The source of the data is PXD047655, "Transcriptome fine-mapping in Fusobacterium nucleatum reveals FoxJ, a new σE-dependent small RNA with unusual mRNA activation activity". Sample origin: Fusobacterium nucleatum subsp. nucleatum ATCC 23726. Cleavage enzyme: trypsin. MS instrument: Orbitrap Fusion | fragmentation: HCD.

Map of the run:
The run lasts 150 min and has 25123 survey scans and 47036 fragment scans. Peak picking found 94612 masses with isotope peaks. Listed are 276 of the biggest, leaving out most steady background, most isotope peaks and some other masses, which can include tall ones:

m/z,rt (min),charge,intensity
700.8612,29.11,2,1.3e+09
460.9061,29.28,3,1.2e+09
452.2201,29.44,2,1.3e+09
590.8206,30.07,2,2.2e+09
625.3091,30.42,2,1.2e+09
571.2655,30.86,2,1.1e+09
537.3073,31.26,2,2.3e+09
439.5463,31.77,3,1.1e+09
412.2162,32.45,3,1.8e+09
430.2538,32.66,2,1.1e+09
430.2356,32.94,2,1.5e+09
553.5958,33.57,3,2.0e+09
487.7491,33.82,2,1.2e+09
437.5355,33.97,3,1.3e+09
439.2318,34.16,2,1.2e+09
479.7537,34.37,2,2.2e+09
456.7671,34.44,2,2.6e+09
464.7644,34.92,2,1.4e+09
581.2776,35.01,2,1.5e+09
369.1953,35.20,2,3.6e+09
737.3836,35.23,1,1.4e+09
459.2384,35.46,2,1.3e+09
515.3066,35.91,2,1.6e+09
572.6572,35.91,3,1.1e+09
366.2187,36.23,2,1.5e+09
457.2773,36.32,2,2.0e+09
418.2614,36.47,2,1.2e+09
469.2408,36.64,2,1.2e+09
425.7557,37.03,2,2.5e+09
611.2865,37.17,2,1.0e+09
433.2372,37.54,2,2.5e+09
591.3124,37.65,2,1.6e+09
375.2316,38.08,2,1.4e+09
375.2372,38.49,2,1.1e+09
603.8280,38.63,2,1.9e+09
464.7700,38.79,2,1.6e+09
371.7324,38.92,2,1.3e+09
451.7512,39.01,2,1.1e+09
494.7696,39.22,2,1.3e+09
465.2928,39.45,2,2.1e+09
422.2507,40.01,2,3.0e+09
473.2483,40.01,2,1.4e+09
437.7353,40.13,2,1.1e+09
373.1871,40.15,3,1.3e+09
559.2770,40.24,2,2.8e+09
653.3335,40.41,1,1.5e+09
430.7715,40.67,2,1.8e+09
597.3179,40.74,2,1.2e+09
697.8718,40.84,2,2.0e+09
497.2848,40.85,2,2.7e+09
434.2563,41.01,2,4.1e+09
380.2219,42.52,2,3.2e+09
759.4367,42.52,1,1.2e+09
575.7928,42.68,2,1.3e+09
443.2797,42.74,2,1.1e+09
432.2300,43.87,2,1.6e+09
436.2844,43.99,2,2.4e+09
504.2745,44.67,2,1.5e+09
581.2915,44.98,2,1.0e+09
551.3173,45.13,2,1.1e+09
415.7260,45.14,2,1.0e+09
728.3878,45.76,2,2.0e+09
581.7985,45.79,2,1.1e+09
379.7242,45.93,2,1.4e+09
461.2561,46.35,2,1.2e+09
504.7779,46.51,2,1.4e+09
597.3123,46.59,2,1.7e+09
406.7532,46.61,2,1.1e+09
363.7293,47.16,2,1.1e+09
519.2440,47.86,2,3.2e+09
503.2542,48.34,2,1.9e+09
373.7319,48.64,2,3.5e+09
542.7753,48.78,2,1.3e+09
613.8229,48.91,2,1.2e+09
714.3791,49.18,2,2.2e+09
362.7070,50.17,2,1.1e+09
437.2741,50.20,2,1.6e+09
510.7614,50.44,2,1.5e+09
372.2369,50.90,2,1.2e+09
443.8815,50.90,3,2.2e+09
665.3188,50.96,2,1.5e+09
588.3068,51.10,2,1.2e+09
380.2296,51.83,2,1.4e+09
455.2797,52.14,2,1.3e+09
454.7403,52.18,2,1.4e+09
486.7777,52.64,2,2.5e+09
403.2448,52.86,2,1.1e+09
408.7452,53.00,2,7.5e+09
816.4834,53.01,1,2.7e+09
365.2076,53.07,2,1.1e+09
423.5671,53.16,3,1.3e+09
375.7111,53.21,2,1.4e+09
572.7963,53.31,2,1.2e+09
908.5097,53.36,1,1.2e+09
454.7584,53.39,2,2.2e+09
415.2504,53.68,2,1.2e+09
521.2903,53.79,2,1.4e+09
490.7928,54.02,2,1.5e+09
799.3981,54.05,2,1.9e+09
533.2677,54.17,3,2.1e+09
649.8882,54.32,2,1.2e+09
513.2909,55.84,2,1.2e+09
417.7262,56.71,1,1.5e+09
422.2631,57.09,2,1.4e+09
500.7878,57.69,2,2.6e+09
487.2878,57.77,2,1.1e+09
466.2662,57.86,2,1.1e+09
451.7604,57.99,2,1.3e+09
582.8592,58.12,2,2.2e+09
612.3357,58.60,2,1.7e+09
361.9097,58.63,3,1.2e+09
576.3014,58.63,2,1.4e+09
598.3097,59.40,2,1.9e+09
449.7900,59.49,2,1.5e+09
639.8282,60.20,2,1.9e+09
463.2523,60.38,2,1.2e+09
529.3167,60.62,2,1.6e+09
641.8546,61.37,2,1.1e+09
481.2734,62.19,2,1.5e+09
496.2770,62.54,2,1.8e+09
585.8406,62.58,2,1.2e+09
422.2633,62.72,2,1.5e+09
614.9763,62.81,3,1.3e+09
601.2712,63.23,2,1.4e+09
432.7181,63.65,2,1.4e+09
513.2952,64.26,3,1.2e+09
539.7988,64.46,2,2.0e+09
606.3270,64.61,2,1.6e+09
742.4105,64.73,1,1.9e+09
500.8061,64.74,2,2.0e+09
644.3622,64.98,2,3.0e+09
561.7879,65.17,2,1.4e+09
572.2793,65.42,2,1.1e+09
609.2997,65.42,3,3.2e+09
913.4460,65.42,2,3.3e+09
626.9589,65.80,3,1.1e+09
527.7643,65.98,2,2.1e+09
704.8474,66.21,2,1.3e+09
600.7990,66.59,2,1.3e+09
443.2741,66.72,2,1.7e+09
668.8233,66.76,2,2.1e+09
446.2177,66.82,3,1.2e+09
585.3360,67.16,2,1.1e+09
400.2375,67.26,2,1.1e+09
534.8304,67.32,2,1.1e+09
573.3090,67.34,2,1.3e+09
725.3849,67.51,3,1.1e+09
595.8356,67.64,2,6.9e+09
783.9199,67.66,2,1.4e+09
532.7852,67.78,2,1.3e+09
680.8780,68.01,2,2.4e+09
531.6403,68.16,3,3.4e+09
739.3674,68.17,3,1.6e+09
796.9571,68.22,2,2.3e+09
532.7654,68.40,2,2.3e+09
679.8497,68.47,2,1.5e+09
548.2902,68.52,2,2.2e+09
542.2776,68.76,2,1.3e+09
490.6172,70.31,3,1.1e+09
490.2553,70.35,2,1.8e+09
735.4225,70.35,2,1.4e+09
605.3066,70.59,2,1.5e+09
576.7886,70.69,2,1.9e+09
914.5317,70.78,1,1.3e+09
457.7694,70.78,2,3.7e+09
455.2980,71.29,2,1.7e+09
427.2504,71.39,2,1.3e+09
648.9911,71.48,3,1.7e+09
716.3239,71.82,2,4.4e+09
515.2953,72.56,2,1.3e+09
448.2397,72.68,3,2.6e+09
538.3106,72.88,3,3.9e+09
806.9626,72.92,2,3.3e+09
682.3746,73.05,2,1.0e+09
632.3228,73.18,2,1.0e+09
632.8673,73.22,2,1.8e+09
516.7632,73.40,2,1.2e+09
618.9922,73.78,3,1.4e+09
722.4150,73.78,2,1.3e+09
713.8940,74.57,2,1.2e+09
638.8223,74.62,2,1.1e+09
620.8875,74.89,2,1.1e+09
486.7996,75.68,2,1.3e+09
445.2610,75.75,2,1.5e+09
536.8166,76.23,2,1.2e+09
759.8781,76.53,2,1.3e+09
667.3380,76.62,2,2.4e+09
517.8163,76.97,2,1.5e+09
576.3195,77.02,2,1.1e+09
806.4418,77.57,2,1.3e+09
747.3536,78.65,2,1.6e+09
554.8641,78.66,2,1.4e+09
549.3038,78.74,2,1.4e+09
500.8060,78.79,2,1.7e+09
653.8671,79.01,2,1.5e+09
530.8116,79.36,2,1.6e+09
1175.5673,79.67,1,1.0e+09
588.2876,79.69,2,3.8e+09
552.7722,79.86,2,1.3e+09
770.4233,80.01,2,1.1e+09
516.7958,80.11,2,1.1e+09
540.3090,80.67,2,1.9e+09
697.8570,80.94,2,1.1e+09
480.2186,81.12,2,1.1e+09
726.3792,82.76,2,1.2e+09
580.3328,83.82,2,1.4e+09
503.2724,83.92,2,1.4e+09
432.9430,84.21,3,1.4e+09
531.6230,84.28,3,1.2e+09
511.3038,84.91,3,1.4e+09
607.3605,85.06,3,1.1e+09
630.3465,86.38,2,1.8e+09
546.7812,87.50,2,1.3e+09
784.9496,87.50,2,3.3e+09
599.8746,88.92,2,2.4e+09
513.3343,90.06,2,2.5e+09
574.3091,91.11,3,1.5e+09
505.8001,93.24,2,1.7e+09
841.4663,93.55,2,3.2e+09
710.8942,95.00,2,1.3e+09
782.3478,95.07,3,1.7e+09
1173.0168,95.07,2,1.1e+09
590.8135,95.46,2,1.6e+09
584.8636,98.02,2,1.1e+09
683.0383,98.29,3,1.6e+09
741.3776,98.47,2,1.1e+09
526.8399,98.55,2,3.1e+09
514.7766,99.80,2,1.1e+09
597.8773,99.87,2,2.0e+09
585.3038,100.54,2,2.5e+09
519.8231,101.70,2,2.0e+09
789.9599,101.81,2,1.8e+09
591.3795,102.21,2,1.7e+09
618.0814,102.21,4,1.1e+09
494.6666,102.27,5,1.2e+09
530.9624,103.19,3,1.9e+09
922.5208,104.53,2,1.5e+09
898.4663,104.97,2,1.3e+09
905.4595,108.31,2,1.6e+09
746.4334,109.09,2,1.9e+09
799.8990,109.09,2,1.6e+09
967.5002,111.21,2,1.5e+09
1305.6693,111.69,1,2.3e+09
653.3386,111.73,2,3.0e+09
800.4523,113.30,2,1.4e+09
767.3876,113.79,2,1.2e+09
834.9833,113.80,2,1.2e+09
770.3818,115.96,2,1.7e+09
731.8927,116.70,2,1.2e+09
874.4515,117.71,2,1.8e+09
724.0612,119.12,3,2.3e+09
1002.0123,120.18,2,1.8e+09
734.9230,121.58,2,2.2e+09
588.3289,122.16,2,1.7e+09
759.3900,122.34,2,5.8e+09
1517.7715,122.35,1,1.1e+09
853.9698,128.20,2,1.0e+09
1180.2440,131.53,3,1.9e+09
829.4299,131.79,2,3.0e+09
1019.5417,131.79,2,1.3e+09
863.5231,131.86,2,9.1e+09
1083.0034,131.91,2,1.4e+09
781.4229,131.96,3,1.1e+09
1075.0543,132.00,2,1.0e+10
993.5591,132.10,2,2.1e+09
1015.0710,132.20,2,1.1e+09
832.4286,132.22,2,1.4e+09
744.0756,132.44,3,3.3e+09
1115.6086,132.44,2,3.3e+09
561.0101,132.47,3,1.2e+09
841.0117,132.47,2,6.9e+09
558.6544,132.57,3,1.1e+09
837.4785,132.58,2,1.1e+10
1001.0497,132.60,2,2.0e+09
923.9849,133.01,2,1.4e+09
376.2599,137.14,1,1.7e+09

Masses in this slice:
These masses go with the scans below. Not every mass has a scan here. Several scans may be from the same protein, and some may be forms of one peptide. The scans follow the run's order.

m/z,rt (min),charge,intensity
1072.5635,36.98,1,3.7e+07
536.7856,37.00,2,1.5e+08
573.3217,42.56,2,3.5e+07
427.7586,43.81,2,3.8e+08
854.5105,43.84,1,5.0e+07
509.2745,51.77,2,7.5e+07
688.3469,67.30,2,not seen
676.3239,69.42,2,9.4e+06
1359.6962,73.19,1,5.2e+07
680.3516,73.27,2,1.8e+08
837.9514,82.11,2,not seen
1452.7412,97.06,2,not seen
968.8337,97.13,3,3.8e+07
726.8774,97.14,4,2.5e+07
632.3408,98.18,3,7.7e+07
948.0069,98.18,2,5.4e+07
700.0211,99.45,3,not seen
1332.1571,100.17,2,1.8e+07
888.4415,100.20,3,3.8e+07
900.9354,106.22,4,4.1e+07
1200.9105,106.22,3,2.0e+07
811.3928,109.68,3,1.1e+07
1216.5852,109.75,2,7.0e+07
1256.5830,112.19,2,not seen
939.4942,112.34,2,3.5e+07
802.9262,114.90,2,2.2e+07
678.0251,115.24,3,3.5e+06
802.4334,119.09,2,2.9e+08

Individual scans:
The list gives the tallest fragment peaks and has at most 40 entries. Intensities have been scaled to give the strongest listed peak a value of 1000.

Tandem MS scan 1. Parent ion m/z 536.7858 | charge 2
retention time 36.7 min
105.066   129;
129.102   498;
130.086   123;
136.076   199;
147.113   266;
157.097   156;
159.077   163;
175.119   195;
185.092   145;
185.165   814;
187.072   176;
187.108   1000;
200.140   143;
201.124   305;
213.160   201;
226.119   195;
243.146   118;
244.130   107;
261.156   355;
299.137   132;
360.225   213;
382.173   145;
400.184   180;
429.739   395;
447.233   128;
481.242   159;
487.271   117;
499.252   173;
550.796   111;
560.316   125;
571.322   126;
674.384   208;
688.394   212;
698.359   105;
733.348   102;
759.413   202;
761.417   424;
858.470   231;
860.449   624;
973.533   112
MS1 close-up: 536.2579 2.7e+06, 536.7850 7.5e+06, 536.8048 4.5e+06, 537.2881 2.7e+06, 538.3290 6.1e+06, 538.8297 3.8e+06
Peak labels: {"y1 +K": 147.113, "y2 +N": 261.156, "y3 +V": 360.225, "y6 +NTV": 674.384, "y7 +S": 761.417, "y8 +P": 858.470, "y8²⁺": 429.739, "y1-H2O": 129.102, "y1-NH3": 130.086, "y2-H2O": 243.146, "y2-NH3": 244.130, "a2": 187.108, "int PSN": 299.137, "int PSNT": 400.184, "int PSNTV": 499.252}
Peptide: DVPSNTVVNK
Assignment confidence: firm
Not ruled out: nothing close

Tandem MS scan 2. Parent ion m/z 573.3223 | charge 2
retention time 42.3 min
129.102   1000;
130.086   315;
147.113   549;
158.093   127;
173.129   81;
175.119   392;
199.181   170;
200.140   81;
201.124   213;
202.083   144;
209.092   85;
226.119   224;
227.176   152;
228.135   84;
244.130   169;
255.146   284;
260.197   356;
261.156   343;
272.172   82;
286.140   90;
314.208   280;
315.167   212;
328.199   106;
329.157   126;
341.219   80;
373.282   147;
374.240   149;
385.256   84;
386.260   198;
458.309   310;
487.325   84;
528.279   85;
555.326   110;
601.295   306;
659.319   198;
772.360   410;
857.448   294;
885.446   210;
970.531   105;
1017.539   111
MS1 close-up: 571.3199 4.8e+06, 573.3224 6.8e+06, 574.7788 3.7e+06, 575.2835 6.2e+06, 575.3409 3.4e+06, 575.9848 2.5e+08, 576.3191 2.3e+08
Peak labels: {"y1 +K": 147.113, "y2 +N": 261.156, "y3 +L": 374.240, "y4 +L": 487.325, "y9": 1017.539, "b2 +KA": 200.140, "b3 +Q": 328.199, "b5 +EA": 528.279, "b6 +M": 659.319, "y1-H2O": 129.102, "y1-NH3": 130.086, "y2-NH3": 244.130, "int LLN": 341.219}
Peptide: KAQEAMLLNK
Assignment confidence: firm
Not ruled out: nothing close

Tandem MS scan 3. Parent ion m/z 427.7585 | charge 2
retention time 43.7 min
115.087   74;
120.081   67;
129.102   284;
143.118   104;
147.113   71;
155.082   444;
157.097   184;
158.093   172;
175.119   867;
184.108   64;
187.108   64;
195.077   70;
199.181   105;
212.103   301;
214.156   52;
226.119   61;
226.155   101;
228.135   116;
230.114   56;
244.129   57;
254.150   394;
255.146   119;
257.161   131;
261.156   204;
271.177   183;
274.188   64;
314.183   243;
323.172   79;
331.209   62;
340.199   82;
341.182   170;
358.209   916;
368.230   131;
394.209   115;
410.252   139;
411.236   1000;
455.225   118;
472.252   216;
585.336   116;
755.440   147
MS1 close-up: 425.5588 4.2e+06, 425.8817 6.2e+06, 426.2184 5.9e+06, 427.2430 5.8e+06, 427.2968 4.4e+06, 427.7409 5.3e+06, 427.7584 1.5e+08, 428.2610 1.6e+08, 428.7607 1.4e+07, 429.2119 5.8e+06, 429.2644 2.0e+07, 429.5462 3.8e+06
Peak labels: {"y1 +K": 147.113, "y2 +N": 261.156, "y3 +P": 358.209, "y4 +N": 472.252, "y5 +I": 585.336, "y7 +GI": 755.440, "b2 +VG": 157.097, "y2-NH3": 244.129, "y3-H2O": 340.199, "y3-NH3": 341.182, "y4-NH3": 455.225, "a2": 129.102}
Peptide: VGIINPNK
Assignment confidence: firm
Not ruled out: nothing close

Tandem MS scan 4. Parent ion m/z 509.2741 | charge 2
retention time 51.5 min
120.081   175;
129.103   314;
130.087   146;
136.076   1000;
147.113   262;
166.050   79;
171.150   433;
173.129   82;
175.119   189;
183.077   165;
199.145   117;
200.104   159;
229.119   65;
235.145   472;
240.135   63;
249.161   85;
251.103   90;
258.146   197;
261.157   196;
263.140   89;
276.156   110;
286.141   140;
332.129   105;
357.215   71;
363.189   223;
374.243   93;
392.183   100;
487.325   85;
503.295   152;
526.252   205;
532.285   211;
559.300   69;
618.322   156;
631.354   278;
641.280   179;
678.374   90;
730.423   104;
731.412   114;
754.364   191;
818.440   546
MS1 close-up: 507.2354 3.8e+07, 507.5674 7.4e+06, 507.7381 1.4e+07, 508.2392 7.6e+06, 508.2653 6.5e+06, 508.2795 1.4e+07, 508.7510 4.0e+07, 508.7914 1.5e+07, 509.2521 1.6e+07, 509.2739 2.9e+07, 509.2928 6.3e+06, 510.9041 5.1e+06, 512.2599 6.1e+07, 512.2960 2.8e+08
Compared with scan 2, this peptide measures about 128.10 Da lighter. The peaks in common include that scan's y1, y2, y3 and y4. Shifted by that mass: that scan's b3 to 200.104 (b2 here).
Peak labels: {"y1 +K": 147.113, "y2 +N": 261.157, "y3 +L": 374.243, "y4 +L": 487.325, "y7 +EAM": 818.440, "b2 +AQ": 200.104, "y1-H2O": 129.103, "y1-NH3": 130.087, "y3-NH3": 357.215, "b2-NH3": 183.077, "int EAM": 332.129}
Peptide: AQEAMLLNK
Assignment confidence: firm
Not ruled out: nothing close
Probable second peptide in the scan: VYIDYSEK/2 at m/z 508.75, with b2 263.140, y2 276.156, y3 363.189, y4 526.252, y5 641.280, y6 754.364

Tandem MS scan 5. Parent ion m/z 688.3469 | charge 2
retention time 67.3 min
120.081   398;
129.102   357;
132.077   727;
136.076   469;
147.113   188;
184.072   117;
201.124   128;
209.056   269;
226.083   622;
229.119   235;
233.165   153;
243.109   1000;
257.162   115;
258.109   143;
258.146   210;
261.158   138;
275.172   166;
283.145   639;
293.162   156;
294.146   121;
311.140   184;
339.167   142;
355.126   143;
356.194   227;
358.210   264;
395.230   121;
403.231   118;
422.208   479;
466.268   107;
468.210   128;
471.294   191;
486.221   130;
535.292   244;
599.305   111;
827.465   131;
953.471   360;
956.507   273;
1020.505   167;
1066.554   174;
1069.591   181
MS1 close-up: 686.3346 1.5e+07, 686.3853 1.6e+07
Peak labels: {"y1 +K": 147.113, "y2 +Q": 275.172, "y3 +M(ox)": 422.208, "y4 +L": 535.292, "y8": 1020.505, "b2 +NQ": 243.109, "b3 +I": 356.194, "y1-H2O": 129.102, "y2-H2O": 257.162, "y2-NH3": 258.146, "y3-CH4SO": 358.210, "y4-CH4SO": 471.294, "y7-CH4SO": 827.465, "y8-CH4SO": 956.507, "y9-CH4SO": 1069.591, "b2-NH3": 226.083, "b3-NH3": 339.167, "b4-NH3": 468.210, "int IEEN": 486.221}
Peptide: NQIEENLLM(ox)QK
Assignment confidence: firm
Not ruled out: nothing close

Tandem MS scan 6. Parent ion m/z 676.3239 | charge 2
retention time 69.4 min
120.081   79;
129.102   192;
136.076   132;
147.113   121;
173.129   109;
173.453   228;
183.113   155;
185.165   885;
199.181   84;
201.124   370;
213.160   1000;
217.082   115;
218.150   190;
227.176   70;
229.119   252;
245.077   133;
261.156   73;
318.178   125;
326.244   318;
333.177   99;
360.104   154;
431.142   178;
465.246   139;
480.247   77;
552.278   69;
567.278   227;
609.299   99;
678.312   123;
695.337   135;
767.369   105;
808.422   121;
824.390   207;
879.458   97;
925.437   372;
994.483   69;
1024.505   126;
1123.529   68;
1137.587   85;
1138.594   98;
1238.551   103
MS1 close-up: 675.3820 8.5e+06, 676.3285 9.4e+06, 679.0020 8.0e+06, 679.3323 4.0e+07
Peak labels: {"y1 +K": 147.113, "y2 +A": 218.150, "y3 +D": 333.177, "y4 +F": 480.247, "y5 +S": 567.278, "y6 +Q": 695.337, "y7 +I": 808.422, "y8 +A": 879.458, "y9 +D": 994.483, "y10 +E": 1123.529, "y11 +D": 1238.551, "b2 +ID": 229.119, "y1-H2O": 129.102, "y6-NH3": 678.312, "a2": 201.124, "int DED": 360.104, "int DEDA": 431.142, "immonium F": 120.081}
Peptide: IDEDAIQSFDAK
Assignment confidence: firm
Not ruled out: nothing close
Probable second peptide in the scan: VILVTGGTGSFGNK/2 at m/z 675.38, with b2 213.160, y2 261.156, y3 318.178, b3 326.244, y4 465.246, y5 552.278, y6 609.299, y8 767.369, y9 824.390, y10 925.437, y11 1024.505, y12 1137.587

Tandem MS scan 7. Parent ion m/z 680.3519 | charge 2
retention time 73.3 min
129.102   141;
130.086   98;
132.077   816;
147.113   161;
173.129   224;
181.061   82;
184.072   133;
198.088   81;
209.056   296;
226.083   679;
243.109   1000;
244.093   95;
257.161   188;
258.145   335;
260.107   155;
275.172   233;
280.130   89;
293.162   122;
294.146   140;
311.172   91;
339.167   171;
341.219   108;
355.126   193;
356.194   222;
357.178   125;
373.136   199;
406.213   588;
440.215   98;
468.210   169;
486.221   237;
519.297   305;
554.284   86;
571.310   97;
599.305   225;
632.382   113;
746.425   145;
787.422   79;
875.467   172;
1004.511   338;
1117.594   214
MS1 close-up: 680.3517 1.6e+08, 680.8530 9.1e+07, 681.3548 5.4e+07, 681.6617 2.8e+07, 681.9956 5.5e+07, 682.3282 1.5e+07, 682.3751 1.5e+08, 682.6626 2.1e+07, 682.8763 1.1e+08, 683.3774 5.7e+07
Compared with scan 5, the neutral mass is about 15.99 Da lighter. Recurring here: scan 5's b2, b3, y1 and y2. Moved by the same mass: that scan's y3 to 406.213, y4 to 519.297, y8 to 1004.511.
Peak labels: {"y1 +K": 147.113, "y2 +Q": 275.172, "y3 +M": 406.213, "y4 +L": 519.297, "y5 +L": 632.382, "y6 +N": 746.425, "y7 +E": 875.467, "y8 +E": 1004.511, "y9 +I": 1117.594, "b2 +NQ": 243.109, "b3 +I": 356.194, "y1-H2O": 129.102, "y1-NH3": 130.086, "y2-H2O": 257.161, "y2-NH3": 258.145, "b2-NH3": 226.083, "b3-NH3": 339.167, "b4-NH3": 468.210, "int EN": 244.093, "int MQ": 260.107, "int NLL": 341.219, "int EEN-H2O": 355.126, "int ENL": 357.178, "int EEN": 373.136, "int IEEN": 486.221}
Peptide: NQIEENLLMQK
Assignment confidence: firm
Not ruled out: nothing close

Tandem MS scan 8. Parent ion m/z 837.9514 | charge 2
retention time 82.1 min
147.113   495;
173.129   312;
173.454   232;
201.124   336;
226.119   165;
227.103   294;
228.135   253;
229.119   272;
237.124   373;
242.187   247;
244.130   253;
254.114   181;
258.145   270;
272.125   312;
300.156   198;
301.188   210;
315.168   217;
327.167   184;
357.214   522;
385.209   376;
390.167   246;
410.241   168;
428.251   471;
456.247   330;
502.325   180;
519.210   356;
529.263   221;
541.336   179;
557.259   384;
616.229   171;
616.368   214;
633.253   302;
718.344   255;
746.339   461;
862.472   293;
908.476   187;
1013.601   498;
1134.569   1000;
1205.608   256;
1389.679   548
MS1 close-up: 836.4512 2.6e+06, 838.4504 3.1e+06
Peak labels: {"y1 +K": 147.113, "y4 +LLE": 502.325, "y5 +N": 616.368, "y7 +YE": 908.476, "y9 +PE": 1134.569, "y10 +A": 1205.608, "b2 +IK": 242.187, "b3 +D": 357.214, "b5 +LA": 541.336, "y2-H2O": 258.145, "int DLA": 300.156, "int PEY": 390.167, "int KDLA": 428.251, "int PEYE": 519.210, "int PEYEN": 633.253, "int PEYENL": 746.339}
Peptide: IKDLAPEYENLLEK
Assignment confidence: tentative
Not ruled out: IKDLAPEYENLIEK [tentative]
I/L variants: identical fragment masses.

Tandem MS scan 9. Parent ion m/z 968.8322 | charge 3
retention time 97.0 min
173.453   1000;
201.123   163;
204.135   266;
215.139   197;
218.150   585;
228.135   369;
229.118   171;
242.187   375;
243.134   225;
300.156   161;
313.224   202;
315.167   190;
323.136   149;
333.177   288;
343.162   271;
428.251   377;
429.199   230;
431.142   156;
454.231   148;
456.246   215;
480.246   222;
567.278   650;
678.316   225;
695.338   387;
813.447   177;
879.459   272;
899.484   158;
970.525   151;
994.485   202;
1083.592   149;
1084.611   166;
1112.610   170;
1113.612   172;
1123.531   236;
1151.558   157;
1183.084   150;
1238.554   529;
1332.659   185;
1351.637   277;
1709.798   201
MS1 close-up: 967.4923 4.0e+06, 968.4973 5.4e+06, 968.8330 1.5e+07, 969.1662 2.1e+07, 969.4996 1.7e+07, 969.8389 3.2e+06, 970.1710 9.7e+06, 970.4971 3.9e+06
Relative to scan 6, the neutral mass is about 1552.84 Da heavier. The peaks in common include scan 6's y3, y4, y5, y6, y8, y9, y10 and y11.
Peak labels: {"y2 +AK": 218.150, "y3 +D": 333.177, "y4 +F": 480.246, "y5 +S": 567.278, "y6 +Q": 695.338, "y8 +AI": 879.459, "y9 +D": 994.485, "y10 +E": 1123.531, "y11 +D": 1238.554, "y12 +I": 1351.637, "b2 +IK": 242.187, "b3 +A": 313.224, "b4 +D": 428.251, "b9": 899.484, "y2-NH3": 201.123, "y3-H2O": 315.167, "y6-NH3": 678.316, "int TL": 215.139, "int LN": 228.135, "int DI": 229.118, "int IE": 243.134, "int ADI": 300.156, "int LND": 343.162, "int ADIE": 429.199, "int DEDA": 431.142}
Peptide: IKADIEAGTLALNDKIDEDAIQSFDAK
Assignment confidence: firm
Not ruled out: nothing close

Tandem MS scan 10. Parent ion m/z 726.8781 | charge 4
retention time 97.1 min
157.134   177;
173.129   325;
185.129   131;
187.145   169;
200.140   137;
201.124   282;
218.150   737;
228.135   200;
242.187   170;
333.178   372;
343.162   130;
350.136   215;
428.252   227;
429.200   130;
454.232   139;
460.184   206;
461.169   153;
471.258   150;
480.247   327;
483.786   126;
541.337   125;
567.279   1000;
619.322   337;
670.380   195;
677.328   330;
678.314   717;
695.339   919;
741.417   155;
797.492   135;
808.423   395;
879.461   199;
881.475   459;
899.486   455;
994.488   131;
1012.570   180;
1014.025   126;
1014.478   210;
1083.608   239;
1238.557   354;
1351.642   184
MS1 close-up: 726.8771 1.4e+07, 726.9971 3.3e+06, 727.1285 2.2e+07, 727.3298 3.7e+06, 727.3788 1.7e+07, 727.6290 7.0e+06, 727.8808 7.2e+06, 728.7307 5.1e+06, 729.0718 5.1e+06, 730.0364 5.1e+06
The same neutral mass as scan 9, in a different charge state and at about the same time. Recurring here: that scan's y3, y4, y5, y6, y8, y9, y11 and y12.
Peak labels: {"y2 +AK": 218.150, "y3 +D": 333.178, "y4 +F": 480.247, "y5 +S": 567.279, "y6 +Q": 695.339, "y7 +I": 808.423, "y8 +A": 879.461, "y9 +D": 994.488, "y11 +DE": 1238.557, "y12 +I": 1351.642, "b2 +IK": 242.187, "b4 +AD": 428.252, "b5 +I": 541.337, "b6 +E": 670.380, "b7 +A": 741.417, "b9 +GT": 899.486, "b10 +L": 1012.570, "b11 +A": 1083.608, "y2-H2O": 200.140, "y2-NH3": 201.124, "y6-H2O": 677.328, "y6-NH3": 678.314, "b9-H2O": 881.475, "int LA-CO": 157.134, "int LA": 185.129, "int LN": 228.135, "int LND": 343.162, "int SFD": 350.136, "int ADIE": 429.200, "int LNDK": 471.258}
Peptide: IKADIEAGTLALNDKIDEDAIQSFDAK
Assignment confidence: firm
Not ruled out: nothing close

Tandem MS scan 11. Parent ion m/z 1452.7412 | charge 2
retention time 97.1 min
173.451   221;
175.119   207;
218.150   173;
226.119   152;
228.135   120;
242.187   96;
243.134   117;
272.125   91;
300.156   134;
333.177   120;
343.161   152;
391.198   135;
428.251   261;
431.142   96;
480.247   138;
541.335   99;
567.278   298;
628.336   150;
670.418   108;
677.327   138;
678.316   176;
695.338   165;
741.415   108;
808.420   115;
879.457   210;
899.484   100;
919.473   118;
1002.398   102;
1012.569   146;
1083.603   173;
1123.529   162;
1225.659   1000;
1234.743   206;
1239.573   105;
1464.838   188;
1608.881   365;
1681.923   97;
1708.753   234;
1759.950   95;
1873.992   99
Same neutral mass as scan 9, at another charge and at about the same time. Shared peaks include that scan's b9, y2, y3, y4, y5, y6, y8 and y10.
Peak labels: {"y2 +AK": 218.150, "y3 +D": 333.177, "y4 +F": 480.247, "y5 +S": 567.278, "y6 +Q": 695.338, "y7 +I": 808.420, "y8 +A": 879.457, "y10 +ED": 1123.529, "b2 +IK": 242.187, "b4 +AD": 428.251, "b5 +I": 541.335, "b7 +EA": 741.415, "b9 +GT": 899.484, "b10 +L": 1012.569, "b11 +A": 1083.603, "y6-H2O": 677.327, "y6-NH3": 678.316, "int ADI": 300.156, "int LND": 343.161, "int DEDA": 431.142}
Peptide: IKADIEAGTLALNDKIDEDAIQSFDAK
Assignment confidence: firm
Not ruled out: nothing close

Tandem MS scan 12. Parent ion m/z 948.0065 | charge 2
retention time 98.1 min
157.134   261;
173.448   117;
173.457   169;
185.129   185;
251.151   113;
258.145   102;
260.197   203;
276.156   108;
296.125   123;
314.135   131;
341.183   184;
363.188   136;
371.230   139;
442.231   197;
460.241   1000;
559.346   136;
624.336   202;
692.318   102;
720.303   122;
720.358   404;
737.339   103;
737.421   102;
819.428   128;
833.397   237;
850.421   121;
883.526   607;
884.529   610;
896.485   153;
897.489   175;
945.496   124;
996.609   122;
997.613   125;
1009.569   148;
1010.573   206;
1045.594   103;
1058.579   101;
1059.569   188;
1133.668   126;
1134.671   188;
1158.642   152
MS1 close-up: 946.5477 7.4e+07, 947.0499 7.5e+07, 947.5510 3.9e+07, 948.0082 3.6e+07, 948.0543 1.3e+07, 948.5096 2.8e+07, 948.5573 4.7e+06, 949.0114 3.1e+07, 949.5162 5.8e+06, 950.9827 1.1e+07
Peak labels: {"y2 +EK": 276.156, "y3 +S": 363.188, "y4 +P": 460.241, "y6 +PY": 720.358, "y7 +V": 819.428, "y9 +LI": 1045.594, "b6": 737.339, "b7 +I": 850.421, "y2-H2O": 258.145, "y4-H2O": 442.231, "b7-NH3": 833.397, "b8-H2O": 945.496, "b9-H2O": 1058.579, "b9-NH3": 1059.569, "b10-NH3": 1158.642, "int HI": 251.151, "int PSE-H2O": 296.125, "int PSE": 314.135}
Peptide: QWGVEHILIVPYPSEK
Assignment confidence: good
Not ruled out: nothing close
Probable second peptide in the scan: AISSLTSVHLPAGVGIEIK/2 at m/z 946.55, with b2 185.129, y2 260.197, y5 559.346, y9 883.526, b9 896.485, y10 996.609, b10 1009.569, y11 1133.668

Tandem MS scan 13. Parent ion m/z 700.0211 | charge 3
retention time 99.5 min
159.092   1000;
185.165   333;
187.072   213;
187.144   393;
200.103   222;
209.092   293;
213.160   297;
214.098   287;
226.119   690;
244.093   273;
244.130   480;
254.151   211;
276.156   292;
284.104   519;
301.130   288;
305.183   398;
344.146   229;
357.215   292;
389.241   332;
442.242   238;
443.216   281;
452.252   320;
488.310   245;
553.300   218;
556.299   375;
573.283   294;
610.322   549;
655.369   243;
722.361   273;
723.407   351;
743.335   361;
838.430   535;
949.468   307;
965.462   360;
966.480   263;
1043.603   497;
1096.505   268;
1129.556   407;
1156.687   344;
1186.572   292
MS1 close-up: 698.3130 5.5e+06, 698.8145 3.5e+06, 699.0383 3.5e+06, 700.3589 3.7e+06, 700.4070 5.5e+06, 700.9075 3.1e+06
Peak labels: {"y3 +GTK": 305.183, "y4 +F": 452.252, "y5 +T": 553.300, "y6 +G": 610.322, "y7 +L": 723.407, "y8 +D": 838.430, "y10 +YQ": 1129.556, "b7": 743.335, "y9-NH3": 949.468, "b3-H2O": 254.151, "a2": 187.144}
Peptide: TLGNNQDIIYQDLGTFGTK
Assignment confidence: firm
Not ruled out: nothing close
Probable second peptide in the scan: DKIDDIVLVIEK/2 at m/z 700.41, with b2 244.130, y2 276.156, b3 357.215, y3 389.241, y4 488.310, y9 1043.603, y10 1156.687

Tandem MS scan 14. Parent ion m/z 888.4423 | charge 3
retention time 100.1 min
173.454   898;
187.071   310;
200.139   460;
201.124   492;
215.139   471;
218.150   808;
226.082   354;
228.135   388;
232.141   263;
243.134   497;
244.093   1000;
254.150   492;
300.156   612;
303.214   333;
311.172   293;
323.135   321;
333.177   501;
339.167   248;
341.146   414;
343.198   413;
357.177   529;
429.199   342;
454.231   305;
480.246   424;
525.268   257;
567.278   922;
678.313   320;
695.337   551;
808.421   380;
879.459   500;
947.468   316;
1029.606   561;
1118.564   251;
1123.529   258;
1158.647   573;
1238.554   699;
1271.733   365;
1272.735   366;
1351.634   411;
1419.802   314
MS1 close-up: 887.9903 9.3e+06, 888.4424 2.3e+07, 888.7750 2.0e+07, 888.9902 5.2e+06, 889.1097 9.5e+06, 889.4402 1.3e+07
Relative to scan 11, this peptide measures about 241.16 Da lighter. Shared peaks include scan 11's y2, y3, y4, y5, y6, y7, y8 and y10.
Peak labels: {"y2 +AK": 218.150, "y3 +D": 333.177, "y4 +F": 480.246, "y5 +S": 567.278, "y6 +Q": 695.337, "y7 +I": 808.421, "y8 +A": 879.459, "y10 +ED": 1123.529, "y11 +D": 1238.554, "y12 +I": 1351.634, "b2 +AD": 187.071, "b3 +I": 300.156, "b4 +E": 429.199, "y2-H2O": 200.139, "y2-NH3": 201.124, "y6-NH3": 678.313, "y6-H2O²⁺": 339.167, "int TL": 215.139, "int LN": 228.135, "int IE": 243.134, "int AGTL": 343.198}
Peptide: ADIEAGTLALNDKIDEDAIQSFDAK
Assignment confidence: firm
Not ruled out: nothing close

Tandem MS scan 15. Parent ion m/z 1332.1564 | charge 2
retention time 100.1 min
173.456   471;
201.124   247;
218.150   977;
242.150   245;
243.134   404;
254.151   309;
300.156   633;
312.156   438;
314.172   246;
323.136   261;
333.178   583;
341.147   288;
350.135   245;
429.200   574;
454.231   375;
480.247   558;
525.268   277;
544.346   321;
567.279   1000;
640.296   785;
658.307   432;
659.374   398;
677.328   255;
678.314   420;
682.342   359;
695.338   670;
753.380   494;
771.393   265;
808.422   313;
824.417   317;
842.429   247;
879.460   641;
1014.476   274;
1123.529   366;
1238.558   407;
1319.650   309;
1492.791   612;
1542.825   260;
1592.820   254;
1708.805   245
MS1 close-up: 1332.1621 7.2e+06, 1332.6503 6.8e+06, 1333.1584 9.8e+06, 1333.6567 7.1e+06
The same neutral mass as scan 14, in a different charge state and at about the same time. Recurring here: scan 14's y3, y4, y5, y6, y7, y8, y10 and y11.
Peak labels: {"y2 +AK": 218.150, "y3 +D": 333.178, "y4 +F": 480.247, "y5 +S": 567.279, "y6 +Q": 695.338, "y7 +I": 808.422, "y8 +A": 879.460, "y10 +ED": 1123.529, "y11 +D": 1238.558, "y15": 1708.805, "b3 +ADI": 300.156, "b4 +E": 429.200, "b7 +AGT": 658.307, "b8 +L": 771.393, "b9 +A": 842.429, "y2-NH3": 201.124, "y6-H2O": 677.328, "y6-NH3": 678.314, "b7-H2O": 640.296, "b8-H2O": 753.380, "b9-H2O": 824.417, "int IQ": 242.150, "int IE": 243.134, "int IEA": 314.172, "int SFD": 350.135}
Peptide: ADIEAGTLALNDKIDEDAIQSFDAK
Assignment confidence: firm
Not ruled out: nothing close

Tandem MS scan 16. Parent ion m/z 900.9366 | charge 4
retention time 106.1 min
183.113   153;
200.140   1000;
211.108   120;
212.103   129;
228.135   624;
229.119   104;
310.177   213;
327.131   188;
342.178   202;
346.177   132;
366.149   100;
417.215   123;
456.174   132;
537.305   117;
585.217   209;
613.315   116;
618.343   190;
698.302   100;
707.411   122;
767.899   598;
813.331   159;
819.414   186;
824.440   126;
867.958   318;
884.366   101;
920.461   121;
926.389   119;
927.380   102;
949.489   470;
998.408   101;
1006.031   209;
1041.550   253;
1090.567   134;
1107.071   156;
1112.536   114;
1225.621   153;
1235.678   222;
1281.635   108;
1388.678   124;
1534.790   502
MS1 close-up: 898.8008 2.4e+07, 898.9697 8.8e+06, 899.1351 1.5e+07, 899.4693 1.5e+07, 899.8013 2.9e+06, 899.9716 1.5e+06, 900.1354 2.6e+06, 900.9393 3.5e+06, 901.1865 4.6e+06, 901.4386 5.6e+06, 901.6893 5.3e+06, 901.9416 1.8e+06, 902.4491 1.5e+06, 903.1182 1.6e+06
Peak labels: {"y2 +YK": 310.177, "y4 +NL": 537.305, "y6 +AV": 707.411, "y10": 1235.678, "y10²⁺": 618.343, "y13 +PSD": 1534.790, "y13²⁺": 767.899, "y14²⁺ +I": 824.440, "y15²⁺ +S": 867.958, "y16²⁺ +Y": 949.489, "y17²⁺ +L": 1006.031, "y18²⁺ +A": 1041.550, "y19²⁺ +M": 1107.071, "y22²⁺ +DAY": 1281.635, "b2 +NI": 228.135, "b3 +N": 342.178, "b8": 926.389, "b2-NH3": 211.108, "a2": 200.140, "int NP": 212.103, "int ID": 229.119, "int PND": 327.131, "int AYM": 366.149, "int PNDE": 456.174, "int PNDEE": 585.217, "int PNDEEI": 698.302}
Peptide: NINPNDEEIDAYMALYSIPSDKREDAVNLYK
Assignment confidence: firm
Not ruled out: nothing close

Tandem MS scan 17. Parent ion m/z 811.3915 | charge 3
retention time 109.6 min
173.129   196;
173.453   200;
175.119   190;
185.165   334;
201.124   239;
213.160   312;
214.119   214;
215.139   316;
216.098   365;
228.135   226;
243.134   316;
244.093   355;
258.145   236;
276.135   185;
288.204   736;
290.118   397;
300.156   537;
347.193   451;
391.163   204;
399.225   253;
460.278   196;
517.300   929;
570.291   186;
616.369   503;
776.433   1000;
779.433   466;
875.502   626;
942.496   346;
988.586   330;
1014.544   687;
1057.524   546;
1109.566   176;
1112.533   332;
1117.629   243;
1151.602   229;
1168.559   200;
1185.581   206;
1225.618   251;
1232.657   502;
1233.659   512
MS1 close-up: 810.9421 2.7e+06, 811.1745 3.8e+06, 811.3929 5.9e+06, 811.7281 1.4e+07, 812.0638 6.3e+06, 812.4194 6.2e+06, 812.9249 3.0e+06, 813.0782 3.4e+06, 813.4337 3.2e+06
Peak labels: {"y3 +AEK": 347.193, "y4 +L": 460.278, "y5 +G": 517.300, "y6 +V": 616.369, "y7 +Y": 779.433, "y8 +Y": 942.496, "y9 +D": 1057.524, "y10 +Q": 1185.581, "b2 +VN": 214.119, "b5 +ENL": 570.291, "y2-H2O": 258.145, "y10-NH3": 1168.559, "int FQD": 391.163}
Peptide: VNENLDSISQFQDYYVGLAEK
Assignment confidence: firm
Not ruled out: nothing close

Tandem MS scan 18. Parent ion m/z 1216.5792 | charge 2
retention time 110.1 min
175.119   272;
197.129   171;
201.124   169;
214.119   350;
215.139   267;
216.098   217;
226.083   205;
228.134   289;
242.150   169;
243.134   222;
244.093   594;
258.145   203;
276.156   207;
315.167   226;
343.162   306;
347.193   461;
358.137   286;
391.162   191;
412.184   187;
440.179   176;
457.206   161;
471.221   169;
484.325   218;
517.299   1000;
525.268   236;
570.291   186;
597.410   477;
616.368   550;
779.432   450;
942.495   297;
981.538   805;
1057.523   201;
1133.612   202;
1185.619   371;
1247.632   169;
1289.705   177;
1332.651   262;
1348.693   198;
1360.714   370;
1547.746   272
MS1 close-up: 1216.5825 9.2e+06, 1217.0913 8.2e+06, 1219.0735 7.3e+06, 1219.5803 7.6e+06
Same neutral mass as scan 17, in a different charge state. Recurring here: scan 17's b2, b5, y3, y5, y6, y7, y8 and y9.
Peak labels: {"y2 +EK": 276.156, "y3 +A": 347.193, "y5 +GL": 517.299, "y6 +V": 616.368, "y7 +Y": 779.432, "y8 +Y": 942.495, "y9 +D": 1057.523, "y11 +FQ": 1332.651, "y13 +SQ": 1547.746, "b2 +VN": 214.119, "b3 +E": 343.162, "b4 +N": 457.206, "b5 +L": 570.291, "y2-H2O": 258.145, "b4-NH3": 440.179, "a3": 315.167, "int SI": 201.124, "int SQ": 216.098, "int NE-H2O": 226.083, "int NL": 228.134, "int GLA": 242.150, "int NE": 244.093, "int NEN": 358.137, "int FQD": 391.162, "int NENL": 471.221}
Peptide: VNENLDSISQFQDYYVGLAEK
Assignment confidence: good
Not ruled out: nothing close

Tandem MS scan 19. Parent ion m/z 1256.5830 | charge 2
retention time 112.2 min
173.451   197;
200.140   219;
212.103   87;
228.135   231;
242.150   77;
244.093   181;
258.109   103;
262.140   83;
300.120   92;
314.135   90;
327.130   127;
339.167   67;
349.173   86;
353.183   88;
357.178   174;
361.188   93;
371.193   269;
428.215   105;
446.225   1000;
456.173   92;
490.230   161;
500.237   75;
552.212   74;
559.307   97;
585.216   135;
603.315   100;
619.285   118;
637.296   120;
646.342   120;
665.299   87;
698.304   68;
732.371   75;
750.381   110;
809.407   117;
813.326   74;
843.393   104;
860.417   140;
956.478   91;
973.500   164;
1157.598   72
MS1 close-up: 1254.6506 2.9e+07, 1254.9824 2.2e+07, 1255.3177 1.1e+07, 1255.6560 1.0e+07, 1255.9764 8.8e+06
Peak labels: {"y2 +DK": 262.140, "y3 +S": 349.173, "y4 +P": 446.225, "y5 +I": 559.307, "y6 +S": 646.342, "y7 +Y": 809.407, "b2 +NI": 228.135, "y4-H2O": 428.215, "a2": 200.140, "int PSD": 300.120, "int PND": 327.130, "int PNDE": 456.173, "int PNDEE": 585.216, "int PNDEEI": 698.304}
Peptide: NINPNDEEIDAYMALYSIPSDK
Assignment confidence: good
Not ruled out: nothing close

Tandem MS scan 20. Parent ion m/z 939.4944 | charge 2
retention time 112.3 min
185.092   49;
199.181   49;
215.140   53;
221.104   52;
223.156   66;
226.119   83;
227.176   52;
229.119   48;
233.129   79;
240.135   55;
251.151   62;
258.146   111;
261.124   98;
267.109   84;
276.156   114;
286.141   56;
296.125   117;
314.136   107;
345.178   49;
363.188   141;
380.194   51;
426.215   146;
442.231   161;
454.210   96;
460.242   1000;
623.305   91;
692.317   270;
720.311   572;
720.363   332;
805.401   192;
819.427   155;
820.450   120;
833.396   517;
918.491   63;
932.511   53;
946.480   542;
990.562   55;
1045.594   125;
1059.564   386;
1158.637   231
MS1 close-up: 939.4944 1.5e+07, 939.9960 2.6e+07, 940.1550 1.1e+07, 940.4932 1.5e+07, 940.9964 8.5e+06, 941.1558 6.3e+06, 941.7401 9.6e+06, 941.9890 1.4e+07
Relative to scan 12, the neutral mass is about 17.02 Da lighter. The peaks in common include scan 12's y2, y3, y4, y6, y7 and y9. Moved by the same mass: scan 12's b6 to 720.311, b7 to 833.396.
Peak labels: {"y2 +EK": 276.156, "y3 +S": 363.188, "y4 +P": 460.242, "y5 +Y": 623.305, "y6 +P": 720.363, "y7 +V": 819.427, "y8 +I": 932.511, "y9 +L": 1045.594, "b4": 454.210, "b6 +EH": 720.311, "b7 +I": 833.396, "b8 +L": 946.480, "b9 +I": 1059.564, "b10 +V": 1158.637, "y2-H2O": 258.146, "y3-H2O": 345.178, "y4-H2O": 442.231, "a4": 426.215, "a6": 692.317, "a7": 805.401, "a8": 918.491, "int PS": 185.092, "int IL-CO": 199.181, "int HI-CO": 223.156, "int IL": 227.176, "int VE": 229.119, "int PY-CO": 233.129, "int HI": 251.151, "int PY": 261.124, "int EH": 267.109, "int GVE": 286.141, "int PSE-H2O": 296.125, "int PSE": 314.136, "int EHI": 380.194}
Peptide: (pyro)-QWGVEHILIVPYPSEK
Assignment confidence: firm
Not ruled out: nothing close

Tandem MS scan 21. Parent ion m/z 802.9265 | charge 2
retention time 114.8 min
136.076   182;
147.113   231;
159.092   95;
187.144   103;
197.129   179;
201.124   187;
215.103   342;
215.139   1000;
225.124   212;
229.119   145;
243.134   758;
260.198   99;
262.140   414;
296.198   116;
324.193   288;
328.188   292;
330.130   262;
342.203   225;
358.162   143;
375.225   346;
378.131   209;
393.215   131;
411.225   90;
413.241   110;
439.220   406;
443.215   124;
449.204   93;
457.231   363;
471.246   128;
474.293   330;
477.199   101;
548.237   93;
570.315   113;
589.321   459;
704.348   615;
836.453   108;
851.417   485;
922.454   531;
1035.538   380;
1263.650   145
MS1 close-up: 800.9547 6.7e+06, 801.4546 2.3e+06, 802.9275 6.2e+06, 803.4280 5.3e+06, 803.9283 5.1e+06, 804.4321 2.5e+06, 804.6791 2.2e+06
Peak labels: {"y1 +K": 147.113, "y2 +D": 262.140, "y3 +I": 375.225, "y4 +V": 474.293, "y5 +D": 589.321, "y6 +N(deam)": 704.348, "y7 +F": 851.417, "y8 +A": 922.454, "y9 +L": 1035.538, "y11 +DI": 1263.650, "b2 +EL": 243.134, "b3 +V": 342.203, "b4 +D": 457.231, "b5 +I": 570.315, "b2-H2O": 225.124, "b3-H2O": 324.193, "b4-H2O": 439.220, "a2": 215.139, "int DI-CO": 201.124, "int VD": 215.103, "int DI": 229.119, "int LVD": 328.188, "int N(deam)DV": 330.130, "int FN(deam)D": 378.131, "int DILA": 413.241, "int N(deam)DVI": 443.215, "int FN(deam)DV": 477.199}
Peptide: ELVDILAFN(deam)DVIDK
Assignment confidence: firm
Not ruled out: nothing close

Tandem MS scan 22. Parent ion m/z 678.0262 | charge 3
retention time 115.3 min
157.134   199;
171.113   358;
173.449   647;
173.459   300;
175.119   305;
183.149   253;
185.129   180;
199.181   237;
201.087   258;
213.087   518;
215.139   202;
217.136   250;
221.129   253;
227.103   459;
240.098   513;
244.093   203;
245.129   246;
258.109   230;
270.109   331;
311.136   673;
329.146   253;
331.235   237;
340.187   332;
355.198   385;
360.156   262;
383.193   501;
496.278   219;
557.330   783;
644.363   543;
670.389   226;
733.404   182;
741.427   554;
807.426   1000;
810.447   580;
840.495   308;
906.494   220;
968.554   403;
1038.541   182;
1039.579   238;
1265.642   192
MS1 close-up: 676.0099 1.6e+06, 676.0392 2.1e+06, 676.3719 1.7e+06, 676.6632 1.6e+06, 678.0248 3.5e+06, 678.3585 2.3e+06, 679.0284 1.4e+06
Peak labels: {"y3 +IAK": 331.235, "y5 +PE": 557.330, "y6 +S": 644.363, "y7 +Y": 807.426, "y8 +V": 906.494, "y11 +PDF": 1265.642, "b2 +GI": 171.113, "int PDG": 270.109, "int PEI": 340.187, "int PDF": 360.156, "int PDGI": 383.193, "int PDGII": 496.278}
Peptide: GITPDGIIPDFVYSPEIAK
Assignment confidence: good
Not ruled out: nothing close

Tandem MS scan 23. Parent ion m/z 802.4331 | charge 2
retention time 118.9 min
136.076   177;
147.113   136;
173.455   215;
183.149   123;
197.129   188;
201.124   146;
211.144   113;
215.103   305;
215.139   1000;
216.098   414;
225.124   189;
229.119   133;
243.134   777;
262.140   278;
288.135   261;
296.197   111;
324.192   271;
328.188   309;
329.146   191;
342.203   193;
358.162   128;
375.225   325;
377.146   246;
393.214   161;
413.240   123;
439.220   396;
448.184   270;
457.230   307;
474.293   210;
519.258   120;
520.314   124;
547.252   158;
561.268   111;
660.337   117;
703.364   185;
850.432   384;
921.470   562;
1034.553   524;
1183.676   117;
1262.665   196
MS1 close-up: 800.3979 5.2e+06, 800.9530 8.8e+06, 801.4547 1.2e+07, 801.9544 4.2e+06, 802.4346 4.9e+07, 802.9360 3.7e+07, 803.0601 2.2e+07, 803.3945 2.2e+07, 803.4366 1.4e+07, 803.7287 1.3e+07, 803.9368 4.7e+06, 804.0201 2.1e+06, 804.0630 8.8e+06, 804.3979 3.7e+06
Compared with scan 21, the neutral mass is about 0.99 Da lighter. The peaks in common include that scan's b2, b3, b4, y1, y2, y3 and y4. Shifted by that mass: scan 21's y6 to 703.364, y7 to 850.432, y8 to 921.470, y9 to 1034.553, y11 to 1262.665.
Peak labels: {"y1 +K": 147.113, "y2 +D": 262.140, "y3 +I": 375.225, "y4 +V": 474.293, "y6 +ND": 703.364, "y7 +F": 850.432, "y8 +A": 921.470, "y9 +L": 1034.553, "y11 +DI": 1262.665, "b2 +EL": 243.134, "b3 +V": 342.203, "b4 +D": 457.230, "b2-H2O": 225.124, "b3-H2O": 324.192, "b4-H2O": 439.220, "a2": 215.139, "int DI-CO": 201.124, "int VD": 215.103, "int DI": 229.119, "int LVD": 328.188, "int NDV": 329.146, "int FND": 377.146, "int DILA": 413.240, "int AFND": 448.184}
Peptide: ELVDILAFNDVIDK
Assignment confidence: firm
Not ruled out: nothing close

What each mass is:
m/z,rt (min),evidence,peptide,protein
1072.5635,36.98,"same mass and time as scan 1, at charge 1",DVPSNTVVNK,peptidylprolyl isomerase (D5RBS6)
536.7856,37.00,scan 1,DVPSNTVVNK,peptidylprolyl isomerase (D5RBS6)
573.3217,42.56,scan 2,KAQEAMLLNK,peptidylprolyl isomerase (D5RBS6)
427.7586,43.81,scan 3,VGIINPNK,peptidylprolyl isomerase (D5RBS6)
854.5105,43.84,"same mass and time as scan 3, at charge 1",VGIINPNK,peptidylprolyl isomerase (D5RBS6)
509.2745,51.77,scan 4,AQEAMLLNK,peptidylprolyl isomerase (D5RBS6)
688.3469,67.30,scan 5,NQIEENLLM(ox)QK,peptidylprolyl isomerase (D5RBS6)
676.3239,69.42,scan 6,IDEDAIQSFDAK,peptidylprolyl isomerase (D5RBS6)
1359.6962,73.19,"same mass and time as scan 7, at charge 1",NQIEENLLMQK,peptidylprolyl isomerase (D5RBS6)
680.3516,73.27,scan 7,NQIEENLLMQK,peptidylprolyl isomerase (D5RBS6)
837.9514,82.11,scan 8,IKDLAPEYENLLEK (I or L uncertain),peptidylprolyl isomerase (D5RBS6)
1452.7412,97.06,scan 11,IKADIEAGTLALNDKIDEDAIQSFDAK,peptidylprolyl isomerase (D5RBS6)
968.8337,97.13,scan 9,IKADIEAGTLALNDKIDEDAIQSFDAK,peptidylprolyl isomerase (D5RBS6)
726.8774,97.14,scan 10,IKADIEAGTLALNDKIDEDAIQSFDAK,peptidylprolyl isomerase (D5RBS6)
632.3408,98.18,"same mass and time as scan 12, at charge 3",QWGVEHILIVPYPSEK,peptidylprolyl isomerase (D5RBS6)
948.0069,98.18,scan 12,QWGVEHILIVPYPSEK,peptidylprolyl isomerase (D5RBS6)
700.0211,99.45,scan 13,TLGNNQDIIYQDLGTFGTK,peptidylprolyl isomerase (D5RBS6)
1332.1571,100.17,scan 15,ADIEAGTLALNDKIDEDAIQSFDAK,peptidylprolyl isomerase (D5RBS6)
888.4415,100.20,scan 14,ADIEAGTLALNDKIDEDAIQSFDAK,peptidylprolyl isomerase (D5RBS6)
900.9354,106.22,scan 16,NINPNDEEIDAYMALYSIPSDKREDAVNLYK,peptidylprolyl isomerase (D5RBS6)
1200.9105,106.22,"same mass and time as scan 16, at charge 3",NINPNDEEIDAYMALYSIPSDKREDAVNLYK,peptidylprolyl isomerase (D5RBS6)
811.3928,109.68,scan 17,VNENLDSISQFQDYYVGLAEK,peptidylprolyl isomerase (D5RBS6)
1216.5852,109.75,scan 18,VNENLDSISQFQDYYVGLAEK,peptidylprolyl isomerase (D5RBS6)
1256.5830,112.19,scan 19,NINPNDEEIDAYMALYSIPSDK,peptidylprolyl isomerase (D5RBS6)
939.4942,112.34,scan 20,(pyro)-QWGVEHILIVPYPSEK,peptidylprolyl isomerase (D5RBS6)
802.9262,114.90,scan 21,ELVDILAFN(deam)DVIDK,peptidylprolyl isomerase (D5RBS6)
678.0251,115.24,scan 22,GITPDGIIPDFVYSPEIAK,peptidylprolyl isomerase (D5RBS6)
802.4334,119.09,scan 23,ELVDILAFNDVIDK,peptidylprolyl isomerase (D5RBS6)

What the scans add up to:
- Scans 1, 2, 3, 4, 5, 6, 7, 8, 9, 10, 11, 12, 13, 14, 15, 16, 17, 18, 19, 20, 21, 22 and 23: 16 peptides of peptidylprolyl isomerase (HMPREF0397_0661, D5RBS6). These scans cover residues 41-50, 76-89, 141-151, 159-189, 210-223, 281-301, 371-389, 401-410, 431-446, 458-503 and 513-520 of its 563 residues.